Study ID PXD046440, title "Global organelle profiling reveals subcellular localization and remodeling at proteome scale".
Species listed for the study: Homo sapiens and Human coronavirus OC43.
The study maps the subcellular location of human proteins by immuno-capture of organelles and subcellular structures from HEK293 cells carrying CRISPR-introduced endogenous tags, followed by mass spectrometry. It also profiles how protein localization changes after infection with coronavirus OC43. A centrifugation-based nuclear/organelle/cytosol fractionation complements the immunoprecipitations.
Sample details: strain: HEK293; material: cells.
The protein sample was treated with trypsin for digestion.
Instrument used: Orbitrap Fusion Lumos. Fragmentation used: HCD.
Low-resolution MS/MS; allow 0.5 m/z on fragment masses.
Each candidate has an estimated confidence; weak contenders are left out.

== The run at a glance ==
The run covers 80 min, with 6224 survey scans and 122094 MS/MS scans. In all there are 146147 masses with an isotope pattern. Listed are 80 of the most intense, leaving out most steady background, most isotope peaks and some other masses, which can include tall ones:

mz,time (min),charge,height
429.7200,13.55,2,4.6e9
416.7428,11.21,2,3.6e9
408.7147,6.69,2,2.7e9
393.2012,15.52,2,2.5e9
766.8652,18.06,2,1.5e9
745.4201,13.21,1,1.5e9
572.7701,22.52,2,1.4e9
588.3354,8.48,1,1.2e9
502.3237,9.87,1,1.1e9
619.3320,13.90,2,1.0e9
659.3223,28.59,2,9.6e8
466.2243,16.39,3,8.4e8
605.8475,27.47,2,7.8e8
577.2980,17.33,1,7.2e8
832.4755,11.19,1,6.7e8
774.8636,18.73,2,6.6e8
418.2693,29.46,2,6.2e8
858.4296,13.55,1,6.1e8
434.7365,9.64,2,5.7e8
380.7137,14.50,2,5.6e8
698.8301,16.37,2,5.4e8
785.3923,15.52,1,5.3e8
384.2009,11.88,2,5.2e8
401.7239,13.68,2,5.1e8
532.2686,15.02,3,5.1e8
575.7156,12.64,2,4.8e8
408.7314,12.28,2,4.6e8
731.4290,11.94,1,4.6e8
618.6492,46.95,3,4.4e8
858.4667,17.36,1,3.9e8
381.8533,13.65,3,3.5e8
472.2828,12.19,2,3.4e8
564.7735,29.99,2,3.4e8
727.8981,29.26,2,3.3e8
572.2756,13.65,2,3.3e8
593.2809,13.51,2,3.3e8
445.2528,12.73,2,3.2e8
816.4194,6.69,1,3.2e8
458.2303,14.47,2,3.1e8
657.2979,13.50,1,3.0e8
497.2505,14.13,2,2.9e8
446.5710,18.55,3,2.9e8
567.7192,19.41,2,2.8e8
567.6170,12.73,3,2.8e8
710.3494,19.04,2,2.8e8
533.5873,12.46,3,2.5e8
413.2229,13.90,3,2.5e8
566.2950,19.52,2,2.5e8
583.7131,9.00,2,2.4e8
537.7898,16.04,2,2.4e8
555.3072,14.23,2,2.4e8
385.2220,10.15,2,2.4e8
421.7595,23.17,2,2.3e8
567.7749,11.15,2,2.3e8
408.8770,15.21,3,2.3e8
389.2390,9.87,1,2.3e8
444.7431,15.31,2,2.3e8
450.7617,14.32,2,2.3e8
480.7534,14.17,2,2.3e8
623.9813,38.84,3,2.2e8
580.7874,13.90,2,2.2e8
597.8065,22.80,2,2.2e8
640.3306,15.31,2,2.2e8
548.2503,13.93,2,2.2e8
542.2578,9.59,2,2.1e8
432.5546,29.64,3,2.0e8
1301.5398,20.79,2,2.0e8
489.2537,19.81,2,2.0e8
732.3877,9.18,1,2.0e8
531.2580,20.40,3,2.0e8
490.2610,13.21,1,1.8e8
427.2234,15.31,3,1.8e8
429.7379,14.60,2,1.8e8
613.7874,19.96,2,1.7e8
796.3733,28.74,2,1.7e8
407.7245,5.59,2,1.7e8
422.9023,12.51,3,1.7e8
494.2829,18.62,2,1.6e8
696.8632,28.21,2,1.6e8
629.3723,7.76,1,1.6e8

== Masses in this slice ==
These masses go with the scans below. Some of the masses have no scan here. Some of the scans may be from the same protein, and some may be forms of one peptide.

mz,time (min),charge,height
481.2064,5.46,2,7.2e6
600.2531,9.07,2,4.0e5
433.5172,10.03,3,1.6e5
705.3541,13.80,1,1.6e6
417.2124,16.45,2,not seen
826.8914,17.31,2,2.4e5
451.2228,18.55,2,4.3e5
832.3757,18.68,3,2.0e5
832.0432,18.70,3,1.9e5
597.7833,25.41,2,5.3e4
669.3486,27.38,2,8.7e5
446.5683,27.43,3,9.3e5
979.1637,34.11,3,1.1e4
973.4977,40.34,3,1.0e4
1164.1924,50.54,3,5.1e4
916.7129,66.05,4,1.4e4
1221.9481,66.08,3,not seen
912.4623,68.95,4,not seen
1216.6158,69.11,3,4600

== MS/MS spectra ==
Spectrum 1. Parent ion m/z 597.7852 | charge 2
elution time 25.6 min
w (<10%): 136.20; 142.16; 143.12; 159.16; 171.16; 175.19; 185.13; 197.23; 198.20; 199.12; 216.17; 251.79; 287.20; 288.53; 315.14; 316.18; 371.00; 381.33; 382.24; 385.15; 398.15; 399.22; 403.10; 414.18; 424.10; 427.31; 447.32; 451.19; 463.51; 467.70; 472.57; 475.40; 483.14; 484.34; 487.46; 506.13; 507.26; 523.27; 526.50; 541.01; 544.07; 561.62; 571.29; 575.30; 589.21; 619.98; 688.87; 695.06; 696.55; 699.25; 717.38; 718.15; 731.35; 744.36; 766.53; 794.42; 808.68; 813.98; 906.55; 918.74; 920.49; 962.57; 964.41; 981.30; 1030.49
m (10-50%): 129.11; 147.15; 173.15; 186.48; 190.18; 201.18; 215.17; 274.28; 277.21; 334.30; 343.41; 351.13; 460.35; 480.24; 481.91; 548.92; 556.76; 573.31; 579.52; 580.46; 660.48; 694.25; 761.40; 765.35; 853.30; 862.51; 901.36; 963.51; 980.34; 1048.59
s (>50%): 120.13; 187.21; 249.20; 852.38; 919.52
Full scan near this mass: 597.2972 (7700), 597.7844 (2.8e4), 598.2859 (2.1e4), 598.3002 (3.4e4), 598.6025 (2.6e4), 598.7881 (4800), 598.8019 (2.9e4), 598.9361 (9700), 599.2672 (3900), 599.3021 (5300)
Peptide matches:
1. DVQSADVEGFK (confidence 0.99)
From: Tubulin delta chain (TUBD1, Q9UJT1)
Interpreted peaks:
120.13  imm F
129.11  y1-H2O+
147.15  y1+
187.21  a2+
215.17  b2+
315.14  a3+
351.13  y3+
480.24  y4+
481.91  y9-H2O++
579.52  y5+
694.25  y6+
695.06  y6+ isotope
765.35  y7+
766.53  y7+ isotope
852.38  y8+
853.30  y8+ isotope
901.36  b9+
963.51  y9-NH3+
964.41  y9-NH3+ isotope
980.34  y9+
981.30  y9+ isotope
1030.49  b10-H2O+
1048.59  b10+

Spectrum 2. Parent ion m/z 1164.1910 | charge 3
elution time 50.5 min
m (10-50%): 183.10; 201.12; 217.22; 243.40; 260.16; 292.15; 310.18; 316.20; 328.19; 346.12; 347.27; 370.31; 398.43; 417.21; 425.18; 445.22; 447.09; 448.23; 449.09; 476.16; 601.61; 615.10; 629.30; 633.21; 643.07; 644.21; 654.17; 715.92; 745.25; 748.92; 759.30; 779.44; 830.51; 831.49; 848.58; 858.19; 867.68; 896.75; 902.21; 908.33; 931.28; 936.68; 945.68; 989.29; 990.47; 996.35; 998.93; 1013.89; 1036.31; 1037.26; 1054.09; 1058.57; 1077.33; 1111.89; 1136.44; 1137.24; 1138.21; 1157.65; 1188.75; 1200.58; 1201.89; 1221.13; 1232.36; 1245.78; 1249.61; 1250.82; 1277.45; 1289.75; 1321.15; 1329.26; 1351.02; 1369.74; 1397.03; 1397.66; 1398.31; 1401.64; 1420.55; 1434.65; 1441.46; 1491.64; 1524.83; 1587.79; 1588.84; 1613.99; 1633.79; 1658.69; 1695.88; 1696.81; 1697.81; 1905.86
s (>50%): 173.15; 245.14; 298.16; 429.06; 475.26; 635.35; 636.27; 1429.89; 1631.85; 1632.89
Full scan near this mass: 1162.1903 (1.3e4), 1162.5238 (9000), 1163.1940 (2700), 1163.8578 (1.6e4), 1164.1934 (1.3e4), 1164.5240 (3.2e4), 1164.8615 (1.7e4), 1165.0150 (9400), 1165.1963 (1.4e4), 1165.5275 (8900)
Peptide matches:
1. VTDETSGC[Carbamidomethyl]SLTC[Carbamidomethyl]AQ[Deamidated]FHPDGLIFGTGTM[Oxidation]DSQIK (confidence 0.50)
2. VTDETSGC[Carbamidomethyl]SLTC[Carbamidomethyl]AQFHPDGLIFGTGTM[Oxidation]DSQIK with an M+1 precursor (confidence 0.25)
3. VTDETSGC[Carbamidomethyl]SLTC[Carbamidomethyl]AQFHPDGLIFGTGTM[Oxidation]DSQ[Deamidated]IK (confidence 0.05)
4. something unlisted (confidence 0.20)
From: Pre-mRNA-processing factor 19 (PRPF19, Q9UMS4), if the peptide is right
Interpreted peaks (best match):
173.15  a2+
183.10  b2-H2O+
201.12  b2+
260.16  y2+
298.16  b3-H2O+
316.20  b3+
370.31  y3-H2O+
417.21  a4+
445.22  b4+
475.26  y4+
476.16  y4+ isotope
633.21  b6+
848.58  y16++
990.47  y18++
996.35  y9+
1200.58  y11+
1221.13  y22++
1277.45  y23++
1321.15  y24++
1429.89  y26++
1658.69  b15+
1695.88  y16+
1696.81  y16+ isotope

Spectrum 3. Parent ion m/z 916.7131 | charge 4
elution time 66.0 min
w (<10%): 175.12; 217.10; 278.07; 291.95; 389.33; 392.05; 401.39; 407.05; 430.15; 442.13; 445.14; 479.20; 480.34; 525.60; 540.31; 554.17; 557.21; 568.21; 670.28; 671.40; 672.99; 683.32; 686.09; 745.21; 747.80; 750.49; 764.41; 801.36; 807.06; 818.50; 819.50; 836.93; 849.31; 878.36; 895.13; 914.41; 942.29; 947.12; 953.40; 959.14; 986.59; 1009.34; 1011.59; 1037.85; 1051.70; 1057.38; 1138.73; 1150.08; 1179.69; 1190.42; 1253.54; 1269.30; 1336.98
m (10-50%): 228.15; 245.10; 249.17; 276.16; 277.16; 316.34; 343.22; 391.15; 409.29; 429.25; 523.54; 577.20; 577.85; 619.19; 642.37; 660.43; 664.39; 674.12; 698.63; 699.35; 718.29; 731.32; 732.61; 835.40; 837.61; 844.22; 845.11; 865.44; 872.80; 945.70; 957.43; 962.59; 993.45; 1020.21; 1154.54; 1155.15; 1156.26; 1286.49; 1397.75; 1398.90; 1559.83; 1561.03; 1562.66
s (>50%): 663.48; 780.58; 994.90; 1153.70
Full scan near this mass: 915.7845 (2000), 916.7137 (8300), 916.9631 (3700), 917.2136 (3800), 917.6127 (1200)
Peptide matches:
1. LYNLDVFQYELYNPM[Oxidation]ALYGSVPVLLAHNPHR with an M+1 precursor (confidence 0.45)
2. LYNLDVFQYELYN[Deamidated]PM[Oxidation]ALYGSVPVLLAHNPHR (confidence 0.20)
3. something unlisted (confidence 0.35)
From: Neutral alpha-glucosidase AB (GANAB, Q14697), if the peptide is right
Interpreted peaks (best match):
175.12  y1+
249.17  a2+
277.16  b2+
391.15  b3+
409.29  y3+
479.20  y8++
577.20  y10++
619.19  b5+
642.37  y5-H2O+
660.43  y5+
663.48  y18+++
718.29  b6+
731.32  y6+
780.58  y14++
836.93  y15++
844.22  y7+
845.11  y7+ isotope
865.44  b7+
872.80  y16++
957.43  y8+
993.45  b8+
994.90  y18++
1051.70  y19++
1153.70  y10+
1154.54  y10+ isotope
1559.83  y14+
1561.03  y14+ isotope

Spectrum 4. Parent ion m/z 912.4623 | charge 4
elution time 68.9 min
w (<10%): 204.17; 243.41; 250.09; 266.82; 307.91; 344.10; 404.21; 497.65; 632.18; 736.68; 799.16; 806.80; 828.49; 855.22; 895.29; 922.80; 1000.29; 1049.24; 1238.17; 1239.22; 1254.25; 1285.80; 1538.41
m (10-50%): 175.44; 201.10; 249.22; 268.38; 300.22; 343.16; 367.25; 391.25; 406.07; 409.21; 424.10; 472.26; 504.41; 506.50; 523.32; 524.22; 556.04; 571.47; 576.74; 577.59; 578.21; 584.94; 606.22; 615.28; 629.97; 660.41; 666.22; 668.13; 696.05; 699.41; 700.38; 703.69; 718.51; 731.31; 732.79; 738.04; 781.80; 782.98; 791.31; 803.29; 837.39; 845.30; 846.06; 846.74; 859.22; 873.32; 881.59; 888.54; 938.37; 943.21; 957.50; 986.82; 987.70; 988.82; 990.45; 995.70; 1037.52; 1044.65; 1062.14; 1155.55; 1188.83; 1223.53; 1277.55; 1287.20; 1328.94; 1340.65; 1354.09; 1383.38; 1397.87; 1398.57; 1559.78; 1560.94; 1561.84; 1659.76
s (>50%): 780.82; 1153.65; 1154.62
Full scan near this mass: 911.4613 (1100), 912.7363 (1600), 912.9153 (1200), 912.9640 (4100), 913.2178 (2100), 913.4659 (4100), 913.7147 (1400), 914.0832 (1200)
Peptide matches:
1. LYNLDVFQYELYNPMALYGSVPVLLAHNPHR (confidence 0.90)
From: Neutral alpha-glucosidase AB (GANAB, Q14697)
Interpreted peaks:
249.22  a2+
391.25  b3+
409.21  y3+
504.41  b4+
523.32  y4+
577.59  y10++
660.41  y5+
718.51  b6+
731.31  y6+
780.82  y14++
837.39  y15++
938.37  y17++
957.50  y8+
986.82  y18++
1044.65  b17++
1153.65  y10+
1285.80  b10+
1398.57  b11+
1559.78  y14+
1560.94  y14+ isotope

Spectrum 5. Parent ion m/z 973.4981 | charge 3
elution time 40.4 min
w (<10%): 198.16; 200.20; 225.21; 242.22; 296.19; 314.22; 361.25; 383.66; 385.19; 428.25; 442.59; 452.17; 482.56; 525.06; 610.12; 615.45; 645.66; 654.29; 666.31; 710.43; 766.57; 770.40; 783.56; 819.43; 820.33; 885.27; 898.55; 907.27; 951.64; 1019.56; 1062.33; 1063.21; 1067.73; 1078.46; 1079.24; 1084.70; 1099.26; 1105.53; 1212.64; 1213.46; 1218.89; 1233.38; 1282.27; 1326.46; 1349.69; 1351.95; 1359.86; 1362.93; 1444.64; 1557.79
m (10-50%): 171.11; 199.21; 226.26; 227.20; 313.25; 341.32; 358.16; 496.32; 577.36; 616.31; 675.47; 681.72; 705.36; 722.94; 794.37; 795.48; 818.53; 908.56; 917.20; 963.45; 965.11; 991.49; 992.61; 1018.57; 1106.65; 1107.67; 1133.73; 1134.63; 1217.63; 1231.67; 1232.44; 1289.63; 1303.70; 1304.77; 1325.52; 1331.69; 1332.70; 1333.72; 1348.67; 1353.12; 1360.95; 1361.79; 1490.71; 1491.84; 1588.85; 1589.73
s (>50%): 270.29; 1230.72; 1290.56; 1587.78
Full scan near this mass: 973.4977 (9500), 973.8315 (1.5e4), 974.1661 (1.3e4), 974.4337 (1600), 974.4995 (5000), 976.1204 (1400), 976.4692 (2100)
Peptide matches:
1. VVAAPQRPGTEPQPEMPDTVLQSETLK (confidence 0.99)
From: Mitochondrial proton/calcium exchanger protein (LETM1, O95202)
Interpreted peaks:
171.11  a2+ or b4++
199.21  b2+
242.22  a3+ or y2-H2O+
270.29  b3+
313.25  a4+
341.32  b4+
361.25  y3+
577.36  y5+
666.31  b13++
705.36  y6+
794.37  y14++
818.53  y7+
907.27  y16++
1018.57  y9+
1019.56  y9+ isotope
1106.65  b11+
1133.73  y10+
1134.63  y10+ isotope
1212.64  y11-H2O+
1213.46  y11-H2O+ isotope
1230.72  y11+
1231.67  y11+ isotope
1289.63  y23++
1325.52  y24++
1331.69  b13+
1351.95  y25-H2O++
1360.95  y25++
1361.79  y12+
1362.93  y12+ isotope
1490.71  y13+
1491.84  y13+ isotope
1557.79  b15+
1587.78  y14+
1588.85  y14+ isotope

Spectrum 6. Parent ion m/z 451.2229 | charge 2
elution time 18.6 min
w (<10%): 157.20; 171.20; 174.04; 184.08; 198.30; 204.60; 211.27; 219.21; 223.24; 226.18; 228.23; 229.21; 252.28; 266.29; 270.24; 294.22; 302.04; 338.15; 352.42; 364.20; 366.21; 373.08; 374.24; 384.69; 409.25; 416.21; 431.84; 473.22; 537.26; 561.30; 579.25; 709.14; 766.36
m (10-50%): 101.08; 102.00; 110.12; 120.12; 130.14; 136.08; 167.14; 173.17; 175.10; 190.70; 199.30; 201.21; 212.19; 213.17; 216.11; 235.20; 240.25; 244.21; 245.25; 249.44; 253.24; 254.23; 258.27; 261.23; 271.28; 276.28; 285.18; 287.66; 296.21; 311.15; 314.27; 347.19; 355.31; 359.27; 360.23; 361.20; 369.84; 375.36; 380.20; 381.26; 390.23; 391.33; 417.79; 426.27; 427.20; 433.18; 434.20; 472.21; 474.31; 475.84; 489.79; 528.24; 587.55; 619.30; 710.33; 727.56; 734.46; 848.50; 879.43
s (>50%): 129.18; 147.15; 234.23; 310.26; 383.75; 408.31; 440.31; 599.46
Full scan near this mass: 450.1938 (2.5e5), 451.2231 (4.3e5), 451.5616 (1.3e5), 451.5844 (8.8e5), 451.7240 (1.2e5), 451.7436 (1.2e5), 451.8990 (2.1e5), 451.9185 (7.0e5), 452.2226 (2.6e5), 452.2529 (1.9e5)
Peptide matches:
1. SSQAFFSK (confidence 0.95)
From: U3 small nucleolar ribonucleoprotein protein MPP10 (MPHOSPH10, O00566)
Interpreted peaks:
120.12  imm F
129.18  y1-H2O+
147.15  y1+ or a2+
175.10  b2+
234.23  y2+
285.18  b3-H2O+
374.24  b4+
381.26  y3+
528.24  y4+
599.46  y5+
727.56  y6+

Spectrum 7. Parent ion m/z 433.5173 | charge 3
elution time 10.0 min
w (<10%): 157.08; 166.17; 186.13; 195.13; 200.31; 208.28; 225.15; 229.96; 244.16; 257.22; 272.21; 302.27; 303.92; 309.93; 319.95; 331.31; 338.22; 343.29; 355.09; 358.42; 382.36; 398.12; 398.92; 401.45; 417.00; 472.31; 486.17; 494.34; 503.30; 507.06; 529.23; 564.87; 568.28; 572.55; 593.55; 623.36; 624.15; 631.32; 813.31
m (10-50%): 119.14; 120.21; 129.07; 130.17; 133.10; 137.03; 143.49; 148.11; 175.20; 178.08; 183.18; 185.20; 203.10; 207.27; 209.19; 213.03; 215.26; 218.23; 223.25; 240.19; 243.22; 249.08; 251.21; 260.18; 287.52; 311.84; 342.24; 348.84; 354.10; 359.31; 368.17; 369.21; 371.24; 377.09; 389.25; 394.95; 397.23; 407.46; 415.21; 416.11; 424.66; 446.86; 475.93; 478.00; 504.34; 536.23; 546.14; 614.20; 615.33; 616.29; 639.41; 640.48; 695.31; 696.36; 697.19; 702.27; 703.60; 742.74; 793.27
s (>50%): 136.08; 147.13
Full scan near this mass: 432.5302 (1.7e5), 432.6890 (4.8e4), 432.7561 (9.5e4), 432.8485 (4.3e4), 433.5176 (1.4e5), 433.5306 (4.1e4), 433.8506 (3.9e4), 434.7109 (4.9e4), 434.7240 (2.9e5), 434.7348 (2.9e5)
Peptide matches:
1. YGQHAC[Carbamidomethyl]FC[Carbamidomethyl]QK (confidence 0.98)
From: Tubulin delta chain (TUBD1, Q9UJT1)
Interpreted peaks:
120.21  imm F
136.08  imm Y
147.13  y1+
218.23  y3++
331.31  b3-H2O+
359.31  b6++
407.46  y6++
475.93  y7++
486.17  b4+
813.31  y6+

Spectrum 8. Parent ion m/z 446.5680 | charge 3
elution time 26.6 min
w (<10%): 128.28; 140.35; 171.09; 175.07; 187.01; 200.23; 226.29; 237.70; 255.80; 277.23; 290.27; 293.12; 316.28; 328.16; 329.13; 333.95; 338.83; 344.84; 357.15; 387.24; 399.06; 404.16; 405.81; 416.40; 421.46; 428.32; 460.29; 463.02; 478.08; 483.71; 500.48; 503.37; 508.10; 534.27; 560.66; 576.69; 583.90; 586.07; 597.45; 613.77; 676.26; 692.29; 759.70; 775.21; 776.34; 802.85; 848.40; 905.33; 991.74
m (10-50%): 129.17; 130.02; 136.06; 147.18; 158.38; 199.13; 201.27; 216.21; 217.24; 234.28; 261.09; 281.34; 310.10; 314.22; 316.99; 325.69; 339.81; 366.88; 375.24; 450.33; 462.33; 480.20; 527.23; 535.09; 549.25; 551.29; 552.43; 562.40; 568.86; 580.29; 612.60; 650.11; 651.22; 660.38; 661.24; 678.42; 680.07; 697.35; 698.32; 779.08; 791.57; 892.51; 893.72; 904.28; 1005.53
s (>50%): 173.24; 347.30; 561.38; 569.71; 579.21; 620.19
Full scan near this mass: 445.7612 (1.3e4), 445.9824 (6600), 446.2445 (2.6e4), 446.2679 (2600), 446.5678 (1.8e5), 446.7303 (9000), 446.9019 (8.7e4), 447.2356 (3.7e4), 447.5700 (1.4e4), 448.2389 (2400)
Peptide matches:
1. SQMLKQM[Oxidation]QLSK (confidence 0.95)
From: Solute carrier family 12 member 7 (SLC12A7, Q9Y666)
Interpreted peaks:
129.17  y1-H2O+
147.18  y1+
199.13  b2-NH3+
216.21  b2+
234.28  y2+
347.30  y3+
375.24  y9+++ or y6++
460.29  b4+
991.74  y8+

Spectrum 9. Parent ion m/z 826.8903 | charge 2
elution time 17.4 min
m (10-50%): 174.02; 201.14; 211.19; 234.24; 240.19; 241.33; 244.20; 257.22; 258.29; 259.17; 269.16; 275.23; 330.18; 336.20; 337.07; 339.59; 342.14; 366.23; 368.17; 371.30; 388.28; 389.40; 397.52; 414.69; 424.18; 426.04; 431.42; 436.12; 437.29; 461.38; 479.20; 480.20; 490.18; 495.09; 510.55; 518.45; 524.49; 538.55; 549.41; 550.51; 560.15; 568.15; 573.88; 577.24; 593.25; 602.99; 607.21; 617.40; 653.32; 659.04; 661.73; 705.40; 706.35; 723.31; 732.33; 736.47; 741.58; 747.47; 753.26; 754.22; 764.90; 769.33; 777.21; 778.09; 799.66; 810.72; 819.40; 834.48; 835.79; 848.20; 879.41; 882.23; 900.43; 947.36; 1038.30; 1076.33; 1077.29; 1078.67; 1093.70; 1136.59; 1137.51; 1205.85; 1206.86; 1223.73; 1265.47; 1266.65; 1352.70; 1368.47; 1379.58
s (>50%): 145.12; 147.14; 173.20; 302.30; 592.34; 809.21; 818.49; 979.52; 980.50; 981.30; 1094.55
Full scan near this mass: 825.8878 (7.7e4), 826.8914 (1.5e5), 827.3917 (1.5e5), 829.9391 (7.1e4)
Peptide matches:
1. TAEEENPEHVEIQK (confidence 0.99)
From: U3 small nucleolar ribonucleoprotein protein MPP10 (MPHOSPH10, O00566)
Interpreted peaks:
145.12  a2+
147.14  y1+
173.20  b2+
257.22  y2-H2O+
275.23  y2+
302.30  b3+
371.30  y3-NH3+
388.28  y3+
431.42  b4+
560.15  b5+
736.47  y6-NH3+
753.26  b7-H2O+ or y6+
900.43  b8+
979.52  y8+
1093.70  y9+
1136.59  b10+
1265.47  b11+

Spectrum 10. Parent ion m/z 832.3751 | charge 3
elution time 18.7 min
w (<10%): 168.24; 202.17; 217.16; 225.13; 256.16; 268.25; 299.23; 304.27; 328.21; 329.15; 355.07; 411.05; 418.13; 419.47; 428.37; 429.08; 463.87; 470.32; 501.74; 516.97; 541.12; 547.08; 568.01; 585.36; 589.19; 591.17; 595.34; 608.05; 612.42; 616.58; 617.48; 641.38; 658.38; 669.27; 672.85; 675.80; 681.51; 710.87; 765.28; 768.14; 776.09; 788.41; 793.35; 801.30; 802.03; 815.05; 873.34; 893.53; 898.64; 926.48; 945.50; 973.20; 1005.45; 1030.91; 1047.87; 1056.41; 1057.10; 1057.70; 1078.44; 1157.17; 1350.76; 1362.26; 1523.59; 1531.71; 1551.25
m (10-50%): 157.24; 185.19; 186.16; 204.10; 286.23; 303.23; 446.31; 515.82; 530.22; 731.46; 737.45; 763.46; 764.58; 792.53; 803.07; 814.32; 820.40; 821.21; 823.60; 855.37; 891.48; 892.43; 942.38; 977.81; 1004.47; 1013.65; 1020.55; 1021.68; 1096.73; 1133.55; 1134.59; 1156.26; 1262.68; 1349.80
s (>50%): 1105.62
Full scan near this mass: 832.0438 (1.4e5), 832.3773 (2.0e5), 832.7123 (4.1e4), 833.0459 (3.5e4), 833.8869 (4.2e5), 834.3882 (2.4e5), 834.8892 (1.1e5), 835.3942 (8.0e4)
Peptide matches:
1. SPTPSAASSSASN[Deamidated]SELEAGSEEDRK (confidence 0.75)
2. something unlisted (confidence 0.25)
From: Protein phosphatase Slingshot homolog 1 (SSH1, Q8WYL5), if the peptide is right
Interpreted peaks:
157.24  a2+
185.19  b2+
268.25  b3-H2O+
286.23  b3+
303.23  y2+
411.05  y7++
446.31  y8++
470.32  b5+
612.42  b7+
658.38  y5-H2O+
672.85  b15-H2O++
737.45  y22+++
763.46  y6+
803.07  b17++ or y15-H2O++
820.40  y7+
821.21  y7+ isotope
855.37  y16++ or b10-H2O+
891.48  y8+
892.43  y8+ isotope
926.48  b11-H2O+
942.38  y18++
977.81  y19++
1004.47  y20-H2O++
1013.65  y20++
1020.55  y9+
1021.68  y9+ isotope
1057.10  y21++
1096.73  y22-H2O++ or b23++
1105.62  y22++
1133.55  y10+
1156.26  y23++
1262.68  y11+
1349.80  y12+
1350.76  y12+ isotope

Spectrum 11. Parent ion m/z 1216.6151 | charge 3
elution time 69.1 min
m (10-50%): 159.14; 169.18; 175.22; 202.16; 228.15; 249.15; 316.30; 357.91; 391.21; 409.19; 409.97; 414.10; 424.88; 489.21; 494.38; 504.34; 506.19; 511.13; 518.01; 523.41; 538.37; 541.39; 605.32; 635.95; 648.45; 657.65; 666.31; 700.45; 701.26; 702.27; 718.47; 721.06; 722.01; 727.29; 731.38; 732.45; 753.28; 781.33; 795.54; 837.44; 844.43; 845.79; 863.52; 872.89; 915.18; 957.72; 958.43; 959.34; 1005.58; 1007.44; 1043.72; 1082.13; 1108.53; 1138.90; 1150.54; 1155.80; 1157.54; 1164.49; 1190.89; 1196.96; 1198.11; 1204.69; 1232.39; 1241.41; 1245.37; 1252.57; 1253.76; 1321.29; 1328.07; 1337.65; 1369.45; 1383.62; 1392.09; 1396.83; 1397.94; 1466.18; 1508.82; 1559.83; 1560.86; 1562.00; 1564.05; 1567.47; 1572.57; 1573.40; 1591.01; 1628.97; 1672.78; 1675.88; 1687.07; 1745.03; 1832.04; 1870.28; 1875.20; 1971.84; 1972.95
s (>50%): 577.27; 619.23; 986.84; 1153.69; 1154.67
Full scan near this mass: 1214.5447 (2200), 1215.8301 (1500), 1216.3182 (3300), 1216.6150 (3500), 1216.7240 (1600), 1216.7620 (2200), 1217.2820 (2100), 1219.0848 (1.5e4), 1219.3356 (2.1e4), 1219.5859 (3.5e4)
Peptide matches:
1. LYNLDVFQYELYN[Deamidated]PMALYGSVPVLLAHNPHR (confidence 0.35)
2. LYNLDVFQ[Deamidated]YELYNPMALYGSVPVLLAHNPHR (confidence 0.15)
3. LYNLDVFQYELYNPMALYGSVPVLLAHNPHR with an M+1 precursor (confidence 0.05)
4. something unlisted (confidence 0.45)
From: Neutral alpha-glucosidase AB (GANAB, Q14697), if the peptide is right
Interpreted peaks (best match):
175.22  y1+
249.15  a2+
391.21  b3+
409.19  y3+
504.34  b4+
523.41  y4+
577.27  y10++
619.23  b5+
718.47  b6+
731.38  y6+
732.45  y6+ isotope
837.44  a7+ or y15++
844.43  y7+
863.52  y16-H2O++
872.89  y16++
957.72  y8+
986.84  y18++
1153.69  y10+
1154.67  y10+ isotope
1328.07  y23++
1392.09  y24++
1396.83  y13+
1397.94  y13+ isotope
1466.18  y25++
1559.83  y14+
1560.86  y14+ isotope
1672.78  y15+

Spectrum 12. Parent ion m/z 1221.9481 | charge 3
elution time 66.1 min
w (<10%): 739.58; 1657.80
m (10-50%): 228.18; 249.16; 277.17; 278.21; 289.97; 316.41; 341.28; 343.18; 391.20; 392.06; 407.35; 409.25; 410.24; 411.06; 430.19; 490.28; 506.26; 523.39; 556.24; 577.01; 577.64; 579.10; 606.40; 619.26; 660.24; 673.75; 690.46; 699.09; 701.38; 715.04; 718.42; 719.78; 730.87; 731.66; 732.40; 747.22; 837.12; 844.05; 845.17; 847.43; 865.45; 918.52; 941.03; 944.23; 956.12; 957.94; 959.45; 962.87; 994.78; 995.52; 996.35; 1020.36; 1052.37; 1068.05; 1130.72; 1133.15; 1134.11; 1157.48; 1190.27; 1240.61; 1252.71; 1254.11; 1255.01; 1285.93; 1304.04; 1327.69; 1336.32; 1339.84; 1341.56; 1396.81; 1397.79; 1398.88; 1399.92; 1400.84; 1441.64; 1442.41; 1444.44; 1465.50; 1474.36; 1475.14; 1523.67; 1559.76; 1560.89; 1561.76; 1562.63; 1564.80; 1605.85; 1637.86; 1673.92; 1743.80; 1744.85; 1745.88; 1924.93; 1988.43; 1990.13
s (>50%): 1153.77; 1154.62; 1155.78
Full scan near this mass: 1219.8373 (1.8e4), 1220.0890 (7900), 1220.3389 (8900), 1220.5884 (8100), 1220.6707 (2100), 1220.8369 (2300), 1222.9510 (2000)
Peptide matches:
1. LYNLDVFQYELYN[Deamidated]PM[Oxidation]ALYGSVPVLLAHNPHR (confidence 0.35)
2. LYNLDVFQYELYNPM[Oxidation]ALYGSVPVLLAHNPHR with an M+1 precursor (confidence 0.25)
3. something unlisted (confidence 0.40)
From: Neutral alpha-glucosidase AB (GANAB, Q14697), if the peptide is right
Interpreted peaks (best match):
249.16  a2+
277.17  b2+
391.20  b3+
392.06  b3+ isotope
409.25  y3+
506.26  y4-NH3+
523.39  y4+
619.26  b5+
660.24  y5+
699.09  y13++
701.38  b6-NH3+
718.42  b6+
837.12  y15++ or y22+++
847.43  b7-H2O+
865.45  b7+
994.78  y18++
1052.37  y19++
1153.77  y10+
1190.27  y21++
1252.71  y11+
1255.01  y22++
1336.32  y23++
1339.84  y12+
1396.81  y13+
1397.79  y13+ isotope
1523.67  y26++
1559.76  y14+
1743.80  y16+
1744.85  y16+ isotope

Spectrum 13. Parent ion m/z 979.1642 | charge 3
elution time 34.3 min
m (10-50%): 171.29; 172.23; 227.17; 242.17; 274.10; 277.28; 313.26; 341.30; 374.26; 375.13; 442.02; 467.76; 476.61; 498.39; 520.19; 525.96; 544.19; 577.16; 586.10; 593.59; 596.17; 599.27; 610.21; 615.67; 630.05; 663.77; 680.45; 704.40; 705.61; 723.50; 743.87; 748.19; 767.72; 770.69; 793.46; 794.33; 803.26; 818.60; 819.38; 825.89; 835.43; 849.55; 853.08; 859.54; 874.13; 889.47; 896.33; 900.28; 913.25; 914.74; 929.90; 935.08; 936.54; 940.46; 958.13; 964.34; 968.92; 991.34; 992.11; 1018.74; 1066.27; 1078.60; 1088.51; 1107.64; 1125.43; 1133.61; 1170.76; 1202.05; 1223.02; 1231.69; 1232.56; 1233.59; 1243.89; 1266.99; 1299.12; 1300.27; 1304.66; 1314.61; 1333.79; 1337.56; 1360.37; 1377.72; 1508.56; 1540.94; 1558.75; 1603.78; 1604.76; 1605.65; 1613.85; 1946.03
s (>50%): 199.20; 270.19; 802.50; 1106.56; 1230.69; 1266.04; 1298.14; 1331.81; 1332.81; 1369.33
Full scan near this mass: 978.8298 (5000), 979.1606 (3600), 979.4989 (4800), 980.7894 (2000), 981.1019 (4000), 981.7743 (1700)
Peptide matches:
1. VVAAPQRPGTEPQ[Deamidated]PEM[Oxidation]PDTVLQSETLK (confidence 0.45)
2. VVAAPQ[Deamidated]RPGTEPQPEM[Oxidation]PDTVLQSETLK (confidence 0.30)
3. VVAAPQRPGTEPQPEM[Oxidation]PDTVLQSETLK with an M+1 precursor (confidence 0.20)
From: Mitochondrial proton/calcium exchanger protein (LETM1, O95202)
Interpreted peaks (best match):
171.29  a2+ or b4++
199.20  b2+
242.17  a3+ or y2-H2O+
270.19  b3+
313.26  a4+
341.30  b4+
704.40  b7-H2O+
802.50  y14++
818.60  y7+
1078.60  a11+
1088.51  b11-H2O+
1106.56  b11+
1133.61  y10+
1230.69  y11+
1231.69  y11+ isotope
1298.14  y23++
1332.81  b13+
1360.37  y25-H2O++
1369.33  y25++
1377.72  y12+
1558.75  b15+
1603.78  y14+
1604.76  y14+ isotope

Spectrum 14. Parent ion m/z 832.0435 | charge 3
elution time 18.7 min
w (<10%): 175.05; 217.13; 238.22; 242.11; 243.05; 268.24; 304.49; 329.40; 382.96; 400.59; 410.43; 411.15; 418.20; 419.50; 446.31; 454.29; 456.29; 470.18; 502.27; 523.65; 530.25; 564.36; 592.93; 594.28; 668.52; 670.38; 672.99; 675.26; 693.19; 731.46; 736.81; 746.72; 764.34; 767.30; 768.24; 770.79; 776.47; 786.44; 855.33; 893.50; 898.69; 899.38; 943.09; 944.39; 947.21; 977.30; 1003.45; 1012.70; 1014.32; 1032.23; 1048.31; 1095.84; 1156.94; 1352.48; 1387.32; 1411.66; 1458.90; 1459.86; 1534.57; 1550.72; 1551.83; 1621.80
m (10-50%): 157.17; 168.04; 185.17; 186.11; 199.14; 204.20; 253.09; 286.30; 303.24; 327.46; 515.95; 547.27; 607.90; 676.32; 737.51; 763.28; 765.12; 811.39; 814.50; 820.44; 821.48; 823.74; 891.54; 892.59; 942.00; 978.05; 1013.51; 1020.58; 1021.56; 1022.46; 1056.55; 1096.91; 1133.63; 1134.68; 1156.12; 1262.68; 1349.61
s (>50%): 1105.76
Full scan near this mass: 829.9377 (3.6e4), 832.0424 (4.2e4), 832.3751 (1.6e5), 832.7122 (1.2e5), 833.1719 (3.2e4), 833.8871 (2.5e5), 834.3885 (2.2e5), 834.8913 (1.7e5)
Peptide matches:
1. SPTPSAASSSASNSELEAGSEEDRK (confidence 0.99)
From: Protein phosphatase Slingshot homolog 1 (SSH1, Q8WYL5)
Interpreted peaks:
157.17  a2+
185.17  b2+
268.24  b3-H2O+
286.30  b3+ or y2-NH3+
303.24  y2+
418.20  y3+
446.31  y8++
470.18  b5+
530.25  y4-NH3+
547.27  y4+
564.36  b13-H2O++ or y16-H2O+++
594.28  b7-H2O+
607.90  b14-H2O++
675.26  y12++
676.32  y5+
770.79  y23+++
786.44  b9+
811.39  y15++
820.44  y7+
821.48  y7+ isotope
855.33  y16++ or b10-H2O+
891.54  y8+
892.59  y8+ isotope
898.69  y17++
942.00  y18++
944.39  b11+
1020.58  y9+
1021.56  y9+ isotope
1056.55  y21++
1133.63  y10+
1262.68  y11+
1349.61  y12+
1550.72  y14+
1551.83  y14+ isotope
1621.80  y15+

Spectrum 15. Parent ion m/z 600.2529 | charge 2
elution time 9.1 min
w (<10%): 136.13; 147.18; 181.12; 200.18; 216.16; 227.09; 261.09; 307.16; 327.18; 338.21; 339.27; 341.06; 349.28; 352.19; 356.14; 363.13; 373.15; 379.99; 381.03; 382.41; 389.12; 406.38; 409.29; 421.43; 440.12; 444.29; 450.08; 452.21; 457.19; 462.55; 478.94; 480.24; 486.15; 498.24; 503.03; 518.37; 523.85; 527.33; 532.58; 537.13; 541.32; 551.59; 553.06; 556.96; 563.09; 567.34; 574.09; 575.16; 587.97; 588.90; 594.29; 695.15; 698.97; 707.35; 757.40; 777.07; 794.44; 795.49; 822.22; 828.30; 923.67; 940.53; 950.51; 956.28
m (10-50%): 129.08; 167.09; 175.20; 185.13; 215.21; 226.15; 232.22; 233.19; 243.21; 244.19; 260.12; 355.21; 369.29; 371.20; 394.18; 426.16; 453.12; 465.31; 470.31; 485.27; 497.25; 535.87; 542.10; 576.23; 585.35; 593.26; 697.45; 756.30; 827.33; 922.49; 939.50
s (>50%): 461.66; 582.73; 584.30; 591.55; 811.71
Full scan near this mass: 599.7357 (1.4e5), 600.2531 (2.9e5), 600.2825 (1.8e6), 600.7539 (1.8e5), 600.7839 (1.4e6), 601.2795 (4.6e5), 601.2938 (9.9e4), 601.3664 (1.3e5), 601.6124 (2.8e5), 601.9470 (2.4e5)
Peptide matches:
1. ENEAYQASC[Carbamidomethyl]K (confidence 0.99)
From: Tubulin delta chain (TUBD1, Q9UJT1)
Interpreted peaks:
129.08  y1-H2O+
136.13  imm Y
147.18  y1+
226.15  b2-H2O+
307.16  y2+
355.21  b3-H2O+
373.15  b3+
394.18  y3+
426.16  b4-H2O+
444.29  b4+
465.31  y4+
535.87  y9++
576.23  y5-NH3+
591.55  prec-H2O++
593.26  y5+
594.29  y5+ isotope
756.30  y6+
757.40  y6+ isotope
827.33  y7+
828.30  y7+ isotope
956.28  y8+

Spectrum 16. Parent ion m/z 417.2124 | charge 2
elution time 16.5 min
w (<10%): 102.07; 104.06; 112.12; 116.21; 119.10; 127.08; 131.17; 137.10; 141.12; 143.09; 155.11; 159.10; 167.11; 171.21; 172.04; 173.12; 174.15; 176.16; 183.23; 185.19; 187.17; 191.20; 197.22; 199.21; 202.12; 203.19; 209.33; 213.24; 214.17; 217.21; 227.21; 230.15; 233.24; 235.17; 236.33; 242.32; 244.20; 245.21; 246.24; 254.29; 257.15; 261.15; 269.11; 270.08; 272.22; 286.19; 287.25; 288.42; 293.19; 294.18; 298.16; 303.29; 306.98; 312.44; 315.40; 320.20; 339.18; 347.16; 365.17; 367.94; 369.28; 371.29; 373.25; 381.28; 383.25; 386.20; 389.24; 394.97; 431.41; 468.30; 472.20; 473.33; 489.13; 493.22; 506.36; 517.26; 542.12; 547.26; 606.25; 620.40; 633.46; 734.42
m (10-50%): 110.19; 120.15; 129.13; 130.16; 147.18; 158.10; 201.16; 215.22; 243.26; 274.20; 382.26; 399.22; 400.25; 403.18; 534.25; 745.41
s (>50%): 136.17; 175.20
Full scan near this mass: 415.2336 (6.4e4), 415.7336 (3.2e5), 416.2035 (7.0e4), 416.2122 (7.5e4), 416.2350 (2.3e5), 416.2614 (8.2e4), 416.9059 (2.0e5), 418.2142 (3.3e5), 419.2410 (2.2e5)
Peptide matches:
1. EAVMEVR (confidence 0.99)
From: Sec1 family domain-containing protein 2 (SCFD2, Q8WU76)
Interpreted peaks:
102.07  a1+
104.06  imm M
158.10  y1-NH3+
173.12  a2+
175.20  y1+
201.16  b2+
272.22  a3+
274.20  y2+
403.18  y3+
534.25  y4+
633.46  y5+

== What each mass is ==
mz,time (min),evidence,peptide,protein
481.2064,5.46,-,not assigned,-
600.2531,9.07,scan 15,ENEAYQASC[Carbamidomethyl]K,TUBD1
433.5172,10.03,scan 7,YGQHAC[Carbamidomethyl]FC[Carbamidomethyl]QK,TUBD1
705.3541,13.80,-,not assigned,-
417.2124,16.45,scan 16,EAVMEVR,SCFD2
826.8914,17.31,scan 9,TAEEENPEHVEIQK,MPHOSPH10
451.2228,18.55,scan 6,SSQAFFSK,MPHOSPH10
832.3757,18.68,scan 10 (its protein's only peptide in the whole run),SPTPSAASSSASN[Deamidated]SELEAGSEEDRK (uncertain),"SSH1, if the peptide is right (rests on one peptide)"
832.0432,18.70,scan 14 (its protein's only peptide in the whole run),SPTPSAASSSASNSELEAGSEEDRK,SSH1 (rests on one peptide)
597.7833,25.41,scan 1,DVQSADVEGFK,TUBD1
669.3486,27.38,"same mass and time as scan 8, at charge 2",SQMLKQM[Oxidation]QLSK,SLC12A7
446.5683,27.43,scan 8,SQMLKQM[Oxidation]QLSK,SLC12A7
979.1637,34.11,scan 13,VVAAPQRPGTEPQ[Deamidated]PEM[Oxidation]PDTVLQSETLK (modification uncertain),LETM1
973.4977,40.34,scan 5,VVAAPQRPGTEPQPEMPDTVLQSETLK,LETM1
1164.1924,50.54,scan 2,VTDETSGC[Carbamidomethyl]SLTC[Carbamidomethyl]AQ[Deamidated]FHPDGLIFGTGTM[Oxidation]DSQIK (uncertain),"PRPF19, if the peptide is right"
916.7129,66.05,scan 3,LYNLDVFQYELYNPM[Oxidation]ALYGSVPVLLAHNPHR with an M+1 precursor (only a guess),"GANAB, if the peptide is right"
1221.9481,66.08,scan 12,LYNLDVFQYELYN[Deamidated]PM[Oxidation]ALYGSVPVLLAHNPHR (only a guess),"GANAB, if the peptide is right"
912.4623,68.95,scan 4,LYNLDVFQYELYNPMALYGSVPVLLAHNPHR,GANAB
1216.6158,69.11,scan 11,LYNLDVFQYELYN[Deamidated]PMALYGSVPVLLAHNPHR (only a guess),"GANAB, if the peptide is right"

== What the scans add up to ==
- Scans 1, 7 and 15: 3 peptides of Tubulin delta chain (TUBD1, Q9UJT1). These scans cover residues 38-47, 88-97 and 352-362 of its 453 residues.
- Scans 6 and 9: 2 peptides of U3 small nucleolar ribonucleoprotein protein MPP10 (MPHOSPH10, O00566). These scans cover residues 485-498 and 642-649 of its 681 residues.